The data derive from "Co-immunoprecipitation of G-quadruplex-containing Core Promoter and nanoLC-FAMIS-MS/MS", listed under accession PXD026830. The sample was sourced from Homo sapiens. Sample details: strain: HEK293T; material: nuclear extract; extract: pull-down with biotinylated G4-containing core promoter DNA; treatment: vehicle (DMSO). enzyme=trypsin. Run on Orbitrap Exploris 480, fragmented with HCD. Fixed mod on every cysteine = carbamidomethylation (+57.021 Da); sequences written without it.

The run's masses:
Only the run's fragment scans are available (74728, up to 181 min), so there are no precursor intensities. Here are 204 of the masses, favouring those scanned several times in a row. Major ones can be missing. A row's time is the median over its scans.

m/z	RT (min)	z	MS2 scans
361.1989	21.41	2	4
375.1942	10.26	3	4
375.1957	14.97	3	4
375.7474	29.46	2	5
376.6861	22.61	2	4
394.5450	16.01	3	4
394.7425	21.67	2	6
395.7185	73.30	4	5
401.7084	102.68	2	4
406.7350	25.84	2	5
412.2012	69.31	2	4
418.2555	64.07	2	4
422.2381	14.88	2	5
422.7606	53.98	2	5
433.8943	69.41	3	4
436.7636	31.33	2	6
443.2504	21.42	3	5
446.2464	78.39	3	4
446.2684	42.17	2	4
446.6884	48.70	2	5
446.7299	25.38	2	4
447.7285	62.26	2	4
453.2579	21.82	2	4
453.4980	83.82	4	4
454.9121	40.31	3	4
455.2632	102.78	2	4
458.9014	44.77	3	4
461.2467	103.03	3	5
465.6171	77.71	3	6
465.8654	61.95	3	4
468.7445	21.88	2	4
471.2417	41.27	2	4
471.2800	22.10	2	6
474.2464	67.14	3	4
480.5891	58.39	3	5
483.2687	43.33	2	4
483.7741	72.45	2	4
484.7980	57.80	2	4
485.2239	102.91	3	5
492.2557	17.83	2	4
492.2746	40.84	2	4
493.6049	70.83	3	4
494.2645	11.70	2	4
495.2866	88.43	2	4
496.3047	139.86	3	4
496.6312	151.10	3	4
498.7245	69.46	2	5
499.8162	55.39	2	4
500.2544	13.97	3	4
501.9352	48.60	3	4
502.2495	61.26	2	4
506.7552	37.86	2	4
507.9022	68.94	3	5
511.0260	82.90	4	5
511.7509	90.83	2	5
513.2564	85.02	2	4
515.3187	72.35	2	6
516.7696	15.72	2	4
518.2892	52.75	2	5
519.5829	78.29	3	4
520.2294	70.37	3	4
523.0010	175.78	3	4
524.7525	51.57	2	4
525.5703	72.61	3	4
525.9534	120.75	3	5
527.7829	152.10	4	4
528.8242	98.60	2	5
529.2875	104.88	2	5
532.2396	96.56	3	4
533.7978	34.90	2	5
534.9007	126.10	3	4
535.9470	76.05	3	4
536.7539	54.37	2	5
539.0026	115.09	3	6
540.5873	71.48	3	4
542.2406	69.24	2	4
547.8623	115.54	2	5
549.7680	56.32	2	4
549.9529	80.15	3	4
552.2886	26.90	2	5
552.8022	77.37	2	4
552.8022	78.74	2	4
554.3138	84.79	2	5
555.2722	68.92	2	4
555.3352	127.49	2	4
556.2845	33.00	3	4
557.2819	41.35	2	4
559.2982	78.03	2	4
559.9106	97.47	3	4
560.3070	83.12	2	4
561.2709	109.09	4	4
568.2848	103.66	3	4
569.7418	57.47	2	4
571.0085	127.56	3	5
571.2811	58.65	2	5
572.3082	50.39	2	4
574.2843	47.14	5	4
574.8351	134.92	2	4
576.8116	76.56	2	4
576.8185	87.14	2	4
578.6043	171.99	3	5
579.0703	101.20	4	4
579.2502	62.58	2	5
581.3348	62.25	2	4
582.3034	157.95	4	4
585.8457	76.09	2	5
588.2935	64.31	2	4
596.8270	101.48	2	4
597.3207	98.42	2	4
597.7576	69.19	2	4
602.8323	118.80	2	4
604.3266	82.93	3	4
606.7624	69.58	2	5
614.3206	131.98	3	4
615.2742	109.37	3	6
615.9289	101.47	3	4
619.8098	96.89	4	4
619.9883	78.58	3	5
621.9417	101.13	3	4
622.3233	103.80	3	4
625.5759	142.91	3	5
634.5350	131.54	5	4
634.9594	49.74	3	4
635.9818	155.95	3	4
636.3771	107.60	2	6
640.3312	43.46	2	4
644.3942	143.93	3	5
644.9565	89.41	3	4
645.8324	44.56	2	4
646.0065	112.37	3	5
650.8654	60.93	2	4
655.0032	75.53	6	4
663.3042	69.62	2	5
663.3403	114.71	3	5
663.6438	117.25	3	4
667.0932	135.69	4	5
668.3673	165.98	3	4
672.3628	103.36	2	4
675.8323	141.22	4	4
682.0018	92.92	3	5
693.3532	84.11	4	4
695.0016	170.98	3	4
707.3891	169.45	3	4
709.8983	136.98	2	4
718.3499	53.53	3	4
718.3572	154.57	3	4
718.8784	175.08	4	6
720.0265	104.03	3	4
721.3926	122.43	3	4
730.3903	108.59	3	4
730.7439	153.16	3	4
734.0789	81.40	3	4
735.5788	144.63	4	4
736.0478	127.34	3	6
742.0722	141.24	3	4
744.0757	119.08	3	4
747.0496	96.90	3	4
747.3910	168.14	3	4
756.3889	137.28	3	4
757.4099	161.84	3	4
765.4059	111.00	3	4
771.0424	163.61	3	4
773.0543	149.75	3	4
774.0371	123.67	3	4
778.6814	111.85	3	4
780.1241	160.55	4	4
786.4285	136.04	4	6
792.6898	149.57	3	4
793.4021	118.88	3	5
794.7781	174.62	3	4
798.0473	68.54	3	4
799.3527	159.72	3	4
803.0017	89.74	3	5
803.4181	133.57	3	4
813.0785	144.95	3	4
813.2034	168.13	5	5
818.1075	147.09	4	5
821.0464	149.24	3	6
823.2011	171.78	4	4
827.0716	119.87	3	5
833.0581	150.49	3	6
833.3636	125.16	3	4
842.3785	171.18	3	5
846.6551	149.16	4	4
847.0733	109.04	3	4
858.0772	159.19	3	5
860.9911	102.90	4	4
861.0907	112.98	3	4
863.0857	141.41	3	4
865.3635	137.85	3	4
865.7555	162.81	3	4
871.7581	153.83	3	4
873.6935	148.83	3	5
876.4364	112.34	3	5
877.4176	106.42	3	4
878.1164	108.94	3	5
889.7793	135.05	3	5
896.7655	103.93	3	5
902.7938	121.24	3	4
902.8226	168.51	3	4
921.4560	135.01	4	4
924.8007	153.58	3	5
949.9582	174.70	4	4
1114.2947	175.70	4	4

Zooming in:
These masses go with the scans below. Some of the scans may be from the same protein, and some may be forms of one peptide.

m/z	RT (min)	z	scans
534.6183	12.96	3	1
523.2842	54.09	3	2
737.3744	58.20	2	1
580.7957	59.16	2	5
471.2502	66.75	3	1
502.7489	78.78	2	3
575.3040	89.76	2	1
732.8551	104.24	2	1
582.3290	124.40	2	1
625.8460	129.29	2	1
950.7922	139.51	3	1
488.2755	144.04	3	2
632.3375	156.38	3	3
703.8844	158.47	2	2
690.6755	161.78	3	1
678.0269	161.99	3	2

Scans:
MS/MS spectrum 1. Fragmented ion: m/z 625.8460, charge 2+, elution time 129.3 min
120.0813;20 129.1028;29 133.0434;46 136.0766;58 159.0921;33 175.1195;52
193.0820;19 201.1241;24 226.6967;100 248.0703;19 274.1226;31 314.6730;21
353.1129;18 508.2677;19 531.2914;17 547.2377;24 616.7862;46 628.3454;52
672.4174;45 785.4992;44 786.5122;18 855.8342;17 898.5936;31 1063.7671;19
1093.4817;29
Assigned peaks: imm(C(cam)) (133.0434); y2 (193.0820); y3 (353.1129); b6 (672.4174); b7 (785.4992); b8 (898.5936)
Best match: KSVLMLIICSS
Match confidence: probable, 90%

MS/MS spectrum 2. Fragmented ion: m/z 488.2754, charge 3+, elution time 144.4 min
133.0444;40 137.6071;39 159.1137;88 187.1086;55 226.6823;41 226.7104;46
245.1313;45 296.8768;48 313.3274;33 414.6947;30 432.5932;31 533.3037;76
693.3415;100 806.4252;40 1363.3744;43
Assigned peaks: imm(C(cam)) (133.0444); a2 (159.1137); b2 (187.1086); int LM (245.1313); y5 (533.3037); y6 (693.3415); y7 (806.4252)
Best match: SVLMLIICSSAVR(me)
Match confidence: unlikely, 35%
Alternatives: none of these (likely, 65%)

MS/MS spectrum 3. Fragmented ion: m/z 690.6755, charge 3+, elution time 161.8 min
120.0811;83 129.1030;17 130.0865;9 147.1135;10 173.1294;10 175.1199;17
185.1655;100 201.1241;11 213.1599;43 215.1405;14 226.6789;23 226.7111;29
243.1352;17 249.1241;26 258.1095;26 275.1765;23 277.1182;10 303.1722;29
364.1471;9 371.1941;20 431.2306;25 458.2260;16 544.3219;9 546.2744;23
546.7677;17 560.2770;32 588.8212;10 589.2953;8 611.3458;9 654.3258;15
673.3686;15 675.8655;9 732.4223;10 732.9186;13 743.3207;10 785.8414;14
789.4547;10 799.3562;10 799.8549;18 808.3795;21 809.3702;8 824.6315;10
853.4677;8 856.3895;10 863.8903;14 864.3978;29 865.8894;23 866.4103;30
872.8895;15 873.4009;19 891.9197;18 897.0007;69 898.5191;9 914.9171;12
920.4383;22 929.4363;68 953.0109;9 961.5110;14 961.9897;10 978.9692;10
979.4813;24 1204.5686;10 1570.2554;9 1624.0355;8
Assigned peaks: imm(F) (120.0811); y1-H2O (129.1030); y1-NH3 (130.0865); y1 (147.1135); a2 (185.1655); b2 (213.1599); int IE-CO (215.1405); int IE (243.1352); y5 (654.3258); y12-NH3++ (743.3207); y13-H2O++ (799.3562); y13-NH3++ (799.8549); y13++ (808.3795); y14-H2O++ (863.8903); b7 (864.3978); y7 (866.4103); y14++ (872.8895); y15-H2O++ (920.4383); y15++ (929.4363); y16++ (978.9692); y8 (979.4813)
Best match: LVIELEELNLPDSCFLK plus a calcium ion in place of two protons (+37.947 Da), site not determined
Match confidence: probable, 90%

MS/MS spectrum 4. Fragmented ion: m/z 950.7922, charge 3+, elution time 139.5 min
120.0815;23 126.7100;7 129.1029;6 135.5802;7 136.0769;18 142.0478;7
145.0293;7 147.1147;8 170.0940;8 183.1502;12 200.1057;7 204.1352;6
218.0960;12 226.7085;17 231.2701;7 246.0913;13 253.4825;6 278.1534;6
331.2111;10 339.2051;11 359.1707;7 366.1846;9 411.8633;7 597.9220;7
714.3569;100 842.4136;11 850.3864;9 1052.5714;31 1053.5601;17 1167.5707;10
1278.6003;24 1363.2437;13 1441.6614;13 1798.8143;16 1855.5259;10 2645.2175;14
Assigned peaks: imm(Y) (136.0769); a2 (218.0960); b2 (246.0913); y3 (331.2111); int PLQ (339.2051); b3 (359.1707); y7 (714.3569); y8 (842.4136); b7 (850.3864); y11 (1167.5707); b11 (1278.6003); b12 (1441.6614); b15 (1798.8143)
Best match: NMLDGYRPSMLYIEDPLQPGNDVGR
Match confidence: probable, 90%

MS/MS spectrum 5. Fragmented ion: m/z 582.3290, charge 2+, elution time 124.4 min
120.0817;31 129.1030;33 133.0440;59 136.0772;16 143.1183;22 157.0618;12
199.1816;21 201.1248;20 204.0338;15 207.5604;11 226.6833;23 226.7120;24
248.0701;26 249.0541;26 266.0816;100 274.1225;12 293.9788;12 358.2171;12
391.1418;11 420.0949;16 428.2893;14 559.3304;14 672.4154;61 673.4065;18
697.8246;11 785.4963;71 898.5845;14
Relative to scan 1, this peptide measures about 87.03 Da lighter. Recurring here: scan 1's b6, b7 and b8. Shifted by that mass: scan 1's y3 to 266.0816 (y2 here).
Assigned peaks: imm(C(cam)) (133.0440); y2-H2O (248.0701); y2 (266.0816); int IC (274.1225); int LML (358.2171); b4 (428.2893); b5 (559.3304); b6 (672.4154); b7 (785.4963); b8 (898.5845)
Best match: KSVLMLIICS
Match confidence: confident, 99%

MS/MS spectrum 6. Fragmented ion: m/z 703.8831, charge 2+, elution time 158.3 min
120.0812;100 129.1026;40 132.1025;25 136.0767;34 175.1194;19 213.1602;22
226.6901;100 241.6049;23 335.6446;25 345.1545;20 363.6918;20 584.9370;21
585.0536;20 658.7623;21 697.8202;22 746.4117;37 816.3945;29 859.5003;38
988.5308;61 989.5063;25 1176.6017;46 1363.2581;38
Assigned peaks: imm(F) (120.0812); y1 (132.1025); y2-H2O (213.1602); b6 (746.4117); b7 (859.5003); b8 (988.5308); b10 (1176.6017)
Best match: KEVFELLEMGVL
Match confidence: probable, 90%

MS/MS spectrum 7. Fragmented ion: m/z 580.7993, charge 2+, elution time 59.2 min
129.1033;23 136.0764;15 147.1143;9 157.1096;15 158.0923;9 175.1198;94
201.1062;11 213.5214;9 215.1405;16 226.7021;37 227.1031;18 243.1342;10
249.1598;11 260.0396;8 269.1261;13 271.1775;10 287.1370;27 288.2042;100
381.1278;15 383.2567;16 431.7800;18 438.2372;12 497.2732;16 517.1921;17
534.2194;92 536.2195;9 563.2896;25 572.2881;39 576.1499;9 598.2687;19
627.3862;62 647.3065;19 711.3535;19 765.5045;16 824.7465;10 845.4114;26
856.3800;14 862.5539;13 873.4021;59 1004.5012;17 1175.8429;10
Assigned peaks: y1-H2O (157.1096); y1-NH3 (158.0923); y1 (175.1198); int EI-CO (215.1405); int PE (227.1031); int EI (243.1342); y2-NH3 (271.1775); y2 (288.2042); y4-NH3 (497.2732); b4-NH3 (517.1921); b4 (534.2194); parent-NH3++ (572.2881); y5 (627.3862); b5 (647.3065); a7 (845.4114); b7-NH3 (856.3800); b7 (873.4021); y8 (1004.5012)
Best match: RMMDIPEIR
Match confidence: confident, 99%

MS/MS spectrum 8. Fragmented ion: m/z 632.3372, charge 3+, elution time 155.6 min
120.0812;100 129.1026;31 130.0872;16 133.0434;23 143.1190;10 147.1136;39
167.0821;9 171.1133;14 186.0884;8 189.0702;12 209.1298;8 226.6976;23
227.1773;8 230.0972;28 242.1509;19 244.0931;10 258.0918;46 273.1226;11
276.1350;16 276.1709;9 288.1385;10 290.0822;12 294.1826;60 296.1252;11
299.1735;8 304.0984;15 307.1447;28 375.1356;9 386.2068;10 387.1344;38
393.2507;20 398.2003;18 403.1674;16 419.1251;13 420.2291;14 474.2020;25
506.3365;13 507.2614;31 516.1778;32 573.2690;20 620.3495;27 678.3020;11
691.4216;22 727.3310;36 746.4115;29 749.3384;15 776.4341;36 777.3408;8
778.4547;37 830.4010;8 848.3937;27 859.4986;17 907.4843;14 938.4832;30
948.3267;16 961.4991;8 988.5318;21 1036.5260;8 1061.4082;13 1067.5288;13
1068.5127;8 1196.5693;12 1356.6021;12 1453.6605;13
Relative to scan 6, this peptide measures about 488.24 Da heavier. Recurring here: that scan's b6, b7 and b8. Shifted by that mass: that scan's y1 to 620.3495 (y5 here).
Assigned peaks: imm(F) (120.0812); y1-H2O (129.1026); y1-NH3 (130.0872); imm(C(cam)) (133.0434); y1 (147.1136); int MGV (288.1385); y2 (307.1447); y3 (420.2291); y4 (507.2614); y5 (620.3495); b6 (746.4115); y7 (776.4341); b7 (859.4986); y8 (907.4843); b8 (988.5318); y9 (1036.5260)
Best match: KEVFELLEMGVLSLCK
Match confidence: confident, 99%

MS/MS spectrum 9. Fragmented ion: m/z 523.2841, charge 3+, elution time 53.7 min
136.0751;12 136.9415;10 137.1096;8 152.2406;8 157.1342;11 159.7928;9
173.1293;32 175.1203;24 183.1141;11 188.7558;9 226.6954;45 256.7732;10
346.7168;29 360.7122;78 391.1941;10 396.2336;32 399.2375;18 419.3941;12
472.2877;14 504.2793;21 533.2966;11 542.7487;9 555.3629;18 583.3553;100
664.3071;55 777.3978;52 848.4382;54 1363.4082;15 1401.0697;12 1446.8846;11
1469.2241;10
Assigned peaks: y1 (175.1203); b6++ (360.7122); y3 (391.1941); b7++ (396.2336); b3 (399.2375); y4 (504.2793); a5 (555.3629); b5 (583.3553); y5 (664.3071); y6 (777.3978); y7 (848.4382)
Best match: RIEIAHALCLSER
Match confidence: confident, 99%

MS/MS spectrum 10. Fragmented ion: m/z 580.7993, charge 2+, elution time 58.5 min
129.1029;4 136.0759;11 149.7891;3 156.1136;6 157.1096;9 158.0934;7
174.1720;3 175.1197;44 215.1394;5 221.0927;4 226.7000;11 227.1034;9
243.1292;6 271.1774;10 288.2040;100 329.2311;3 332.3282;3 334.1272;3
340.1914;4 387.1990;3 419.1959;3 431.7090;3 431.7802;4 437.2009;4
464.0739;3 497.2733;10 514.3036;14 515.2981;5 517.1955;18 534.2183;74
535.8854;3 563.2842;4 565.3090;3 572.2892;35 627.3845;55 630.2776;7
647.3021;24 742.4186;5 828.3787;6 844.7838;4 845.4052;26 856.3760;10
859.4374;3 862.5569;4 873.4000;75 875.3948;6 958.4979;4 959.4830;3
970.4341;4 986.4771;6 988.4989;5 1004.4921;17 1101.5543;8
Same precursor as scan 7. The peaks in common include that scan's b4, b5, b7, y1, y2, y5 and y8.
Assigned peaks: y1-H2O (157.1096); y1-NH3 (158.0934); y1 (175.1197); int PE (227.1034); y2-NH3 (271.1774); y2 (288.2040); b3 (419.1959); b7++ (437.2009); y4-NH3 (497.2733); y4 (514.3036); b4-NH3 (517.1955); b4 (534.2183); parent-NH3++ (572.2892); y5 (627.3845); b5-NH3 (630.2776); b5 (647.3021); y6 (742.4186); a7 (845.4052); b7-NH3 (856.3760); b7 (873.4000); b8 (986.4771); y8 (1004.4921)
Best match: RMMDIPEIR
Match confidence: confident, 99%

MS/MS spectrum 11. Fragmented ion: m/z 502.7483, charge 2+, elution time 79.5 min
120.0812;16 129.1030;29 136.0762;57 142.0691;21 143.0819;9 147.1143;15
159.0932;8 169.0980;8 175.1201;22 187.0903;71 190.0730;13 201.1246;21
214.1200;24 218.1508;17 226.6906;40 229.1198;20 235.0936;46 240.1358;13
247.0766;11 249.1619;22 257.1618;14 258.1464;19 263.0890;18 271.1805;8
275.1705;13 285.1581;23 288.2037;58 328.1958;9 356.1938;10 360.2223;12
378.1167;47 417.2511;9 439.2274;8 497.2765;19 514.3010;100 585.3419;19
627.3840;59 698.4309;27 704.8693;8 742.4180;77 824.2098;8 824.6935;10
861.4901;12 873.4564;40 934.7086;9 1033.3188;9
Against scan 7, this peptide measures about 156.10 Da lighter. The peaks in common include scan 7's y1, y2 and y5. Shifted by that mass: that scan's b4 to 378.1167 (b3 here).
Assigned peaks: y1 (175.1201); int DI-CO (201.1246); int DI (229.1198); a2 (235.0936); int MD (247.0766); b2 (263.0890); y2-NH3 (271.1805); y2 (288.2037); b3 (378.1167); y3 (417.2511); y4-NH3 (497.2765); y4 (514.3010); y5 (627.3840); y6 (742.4180); y7 (873.4564)
Best match: MMDIPEIR
Match confidence: confident, 99%

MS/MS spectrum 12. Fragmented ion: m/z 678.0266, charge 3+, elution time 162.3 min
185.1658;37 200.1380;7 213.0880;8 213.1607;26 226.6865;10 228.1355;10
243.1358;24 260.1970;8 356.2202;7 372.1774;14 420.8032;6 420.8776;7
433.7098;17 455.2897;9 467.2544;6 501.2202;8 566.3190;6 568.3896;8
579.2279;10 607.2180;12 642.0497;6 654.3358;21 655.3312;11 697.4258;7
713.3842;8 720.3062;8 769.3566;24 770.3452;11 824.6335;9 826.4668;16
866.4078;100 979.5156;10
Compared with scan 3, the neutral mass is about 37.95 Da lighter. The peaks in common include that scan's b2, y5 and y7. Shifted by that mass: scan 3's b7 to 826.4668.
Assigned peaks: a2 (185.1658); int PD (213.0880); b2 (213.1607); int LN (228.1355); int IE (243.1358); y2 (260.1970); int IEL (356.2202); int ELE (372.1774); y7++ (433.7098); b4 (455.2897); int ELEE (501.2202); int PDSCF (607.2180); y5 (654.3358); b6 (697.4258); int PDSCFL (720.3062); y6 (769.3566); b7 (826.4668); y7 (866.4078); y8 (979.5156)
Best match: LVIELEELNLPDSCFLK
Match confidence: confident, 99%

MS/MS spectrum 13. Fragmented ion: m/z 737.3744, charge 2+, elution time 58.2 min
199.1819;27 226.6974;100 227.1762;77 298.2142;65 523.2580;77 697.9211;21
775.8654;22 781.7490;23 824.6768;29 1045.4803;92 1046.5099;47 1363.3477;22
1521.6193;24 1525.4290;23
Assigned peaks: a2 (199.1819); b2 (227.1762); b3 (298.2142); y9++ (523.2580); y9 (1045.4803)
Best match: LLAMPPNETCTVK
Match confidence: probable, 90%

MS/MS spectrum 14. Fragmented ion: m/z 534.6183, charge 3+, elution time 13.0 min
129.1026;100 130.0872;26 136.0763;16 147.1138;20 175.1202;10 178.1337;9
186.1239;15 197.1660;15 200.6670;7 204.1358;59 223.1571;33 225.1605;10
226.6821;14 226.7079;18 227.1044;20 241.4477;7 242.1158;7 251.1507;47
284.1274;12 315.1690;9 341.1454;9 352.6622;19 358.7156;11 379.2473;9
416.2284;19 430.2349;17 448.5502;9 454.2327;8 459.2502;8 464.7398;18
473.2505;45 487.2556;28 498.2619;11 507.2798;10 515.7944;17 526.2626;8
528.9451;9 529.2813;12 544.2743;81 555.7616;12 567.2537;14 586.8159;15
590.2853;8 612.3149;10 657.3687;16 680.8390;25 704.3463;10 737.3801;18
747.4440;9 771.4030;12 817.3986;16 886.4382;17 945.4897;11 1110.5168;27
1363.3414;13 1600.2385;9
Assigned peaks: y1-H2O (129.1026); y1-NH3 (130.0872); y1 (147.1138); y2-H2O (186.1239); y2 (204.1358); int LH-CO (223.1571); b2-NH3 (225.1605); int PE (227.1044); int LH (251.1507); int GPE (284.1274); y3-H2O (315.1690); int GGPE (341.1454); b6++ (358.7156); b3 (379.2473); b7++ (416.2284); y4 (430.2349); b8-NH3++ (464.7398); b8++ (473.2505); y5 (487.2556); y6-H2O (526.2626); parent-NH3+++ (528.9451); parent-NH3+++ isotope (529.2813); y6 (544.2743); y11++ (555.7616); b11++ (586.8159); y12++ (612.3149); y7 (657.3687); y13++ (680.8390); y14++ (737.3801); y8 (771.4030); y9 (886.4382); b8 (945.4897); y11 (1110.5168)
Best match: KLHISHDNIGGPEGK
Match confidence: confident, 99%

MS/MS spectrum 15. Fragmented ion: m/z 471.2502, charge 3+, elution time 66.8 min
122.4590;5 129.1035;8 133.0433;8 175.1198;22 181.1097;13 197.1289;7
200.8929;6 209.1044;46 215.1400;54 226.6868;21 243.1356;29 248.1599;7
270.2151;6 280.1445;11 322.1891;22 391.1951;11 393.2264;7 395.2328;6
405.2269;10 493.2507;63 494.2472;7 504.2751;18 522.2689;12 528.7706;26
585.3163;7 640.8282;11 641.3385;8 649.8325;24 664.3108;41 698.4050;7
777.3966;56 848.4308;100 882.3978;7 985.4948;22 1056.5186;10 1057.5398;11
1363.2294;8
Relative to scan 9, this peptide measures about 156.10 Da lighter. The peaks in common include scan 9's y1, y3, y4, y5, y6 and y7. Shifted by that mass: that scan's b3 to 243.1356 (b2 here).
Assigned peaks: imm(C(cam)) (133.0433); y1 (175.1198); int AH-CO (181.1097); int AH (209.1044); a2 (215.1400); b2 (243.1356); int IAH (322.1891); y3 (391.1951); int IAHA (393.2264); y8++ (493.2507); y4 (504.2751); y9++ (528.7706); y10++ (585.3163); y11-H2O++ (640.8282); y11++ (649.8325); y5 (664.3108); y6 (777.3966); y7 (848.4308); y8 (985.4948); y9 (1056.5186)
Best match: IEIAHALCLSER
Match confidence: confident, 99%

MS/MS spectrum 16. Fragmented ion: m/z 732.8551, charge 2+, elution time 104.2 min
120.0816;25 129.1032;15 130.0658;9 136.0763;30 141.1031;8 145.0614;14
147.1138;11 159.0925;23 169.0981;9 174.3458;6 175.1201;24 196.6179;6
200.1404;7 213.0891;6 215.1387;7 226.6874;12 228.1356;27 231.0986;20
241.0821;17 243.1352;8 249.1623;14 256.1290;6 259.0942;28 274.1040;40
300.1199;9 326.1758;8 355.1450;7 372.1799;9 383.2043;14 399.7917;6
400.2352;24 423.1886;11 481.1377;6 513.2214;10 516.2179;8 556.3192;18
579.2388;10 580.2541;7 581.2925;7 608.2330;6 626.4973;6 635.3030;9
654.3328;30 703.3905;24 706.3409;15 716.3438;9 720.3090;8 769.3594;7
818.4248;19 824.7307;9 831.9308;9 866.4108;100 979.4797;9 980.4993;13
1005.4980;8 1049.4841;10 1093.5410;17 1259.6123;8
Relative to scan 12, this peptide measures about 567.36 Da lighter. The peaks in common include scan 12's y5, y6 and y7.
Assigned peaks: imm(F) (120.0816); y1-H2O (129.1032); y1 (147.1138); a2 (231.0986); b2-H2O (241.0821); b2 (259.0942); int PDS (300.1199); int LPD (326.1758); b3 (372.1799); b5-H2O (581.2925); y5 (654.3328); int PDSCFL (720.3090); y6 (769.3594); y7 (866.4108); y9 (1093.5410)
Best match: EELNLPDSCFLK
Match confidence: confident, 99%

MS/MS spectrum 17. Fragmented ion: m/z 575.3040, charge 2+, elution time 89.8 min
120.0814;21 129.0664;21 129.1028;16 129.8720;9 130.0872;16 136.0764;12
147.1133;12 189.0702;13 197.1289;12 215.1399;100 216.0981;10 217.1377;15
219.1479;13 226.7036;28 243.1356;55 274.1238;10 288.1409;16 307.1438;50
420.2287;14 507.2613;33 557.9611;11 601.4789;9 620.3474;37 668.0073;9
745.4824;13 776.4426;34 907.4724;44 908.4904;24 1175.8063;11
Against scan 8, the neutral mass is about 745.40 Da lighter. Shared peaks include that scan's y1, y2, y3, y4, y5, y7 and y8. Shifted by that mass: that scan's b8 to 243.1356 (b2 here).
Assigned peaks: y1-H2O (129.1028); y1-NH3 (130.0872); y1 (147.1133); int MG (189.0702); a2 (215.1399); b2 (243.1356); int LC (274.1238); int MGV (288.1409); y2 (307.1438); y3 (420.2287); y4 (507.2613); y5 (620.3474); y7 (776.4426); y8 (907.4724)
Best match: LEMGVLSLCK
Match confidence: confident, 99%

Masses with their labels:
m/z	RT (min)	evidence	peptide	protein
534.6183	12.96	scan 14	KLHISHDNIGGPEGK	HOXA5
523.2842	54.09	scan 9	RIEIAHALCLSER	HOXA5 (or a close relative)
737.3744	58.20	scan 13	LLAMPPNETCTVK	HBS1L
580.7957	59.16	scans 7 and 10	RMMDIPEIR	CMSS1
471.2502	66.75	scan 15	IEIAHALCLSER	HOXA5 (or a close relative)
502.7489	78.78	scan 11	MMDIPEIR	CMSS1
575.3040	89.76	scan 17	LEMGVLSLCK	CMSS1
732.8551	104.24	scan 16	EELNLPDSCFLK	CMSS1
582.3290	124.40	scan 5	KSVLMLIICS	CMSS1
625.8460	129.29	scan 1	KSVLMLIICSS	CMSS1
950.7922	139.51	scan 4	NMLDGYRPSMLYIEDPLQPGNDVGR	TENT4B
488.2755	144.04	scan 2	SVLMLIICSSAVR(me) (only a guess)	CMSS1, if the peptide is right
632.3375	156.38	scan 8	KEVFELLEMGVLSLCK	CMSS1
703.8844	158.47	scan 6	KEVFELLEMGVL	CMSS1
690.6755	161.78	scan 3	LVIELEELNLPDSCFLK with a calcium ion in place of two protons (+37.947 Da); the site is not settled	CMSS1
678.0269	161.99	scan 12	LVIELEELNLPDSCFLK	CMSS1

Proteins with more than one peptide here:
- Scans 1, 3, 5, 6, 7, 8, 10, 11, 12, 16 and 17: 9 peptides of Protein CMSS1 (CMSS1, Q9BQ75). These scans cover residues 108-124, 154-164 and 246-270 of its 279 residues. Scan 2 may belong here too.
- Scans 9, 14 and 15: 3 peptides of Homeobox protein Hox-A5 (HOXA5, P20719). These scans cover residues 182-196 and 225-237 of its 270 residues. 2 of the peptides could also come from a close relative.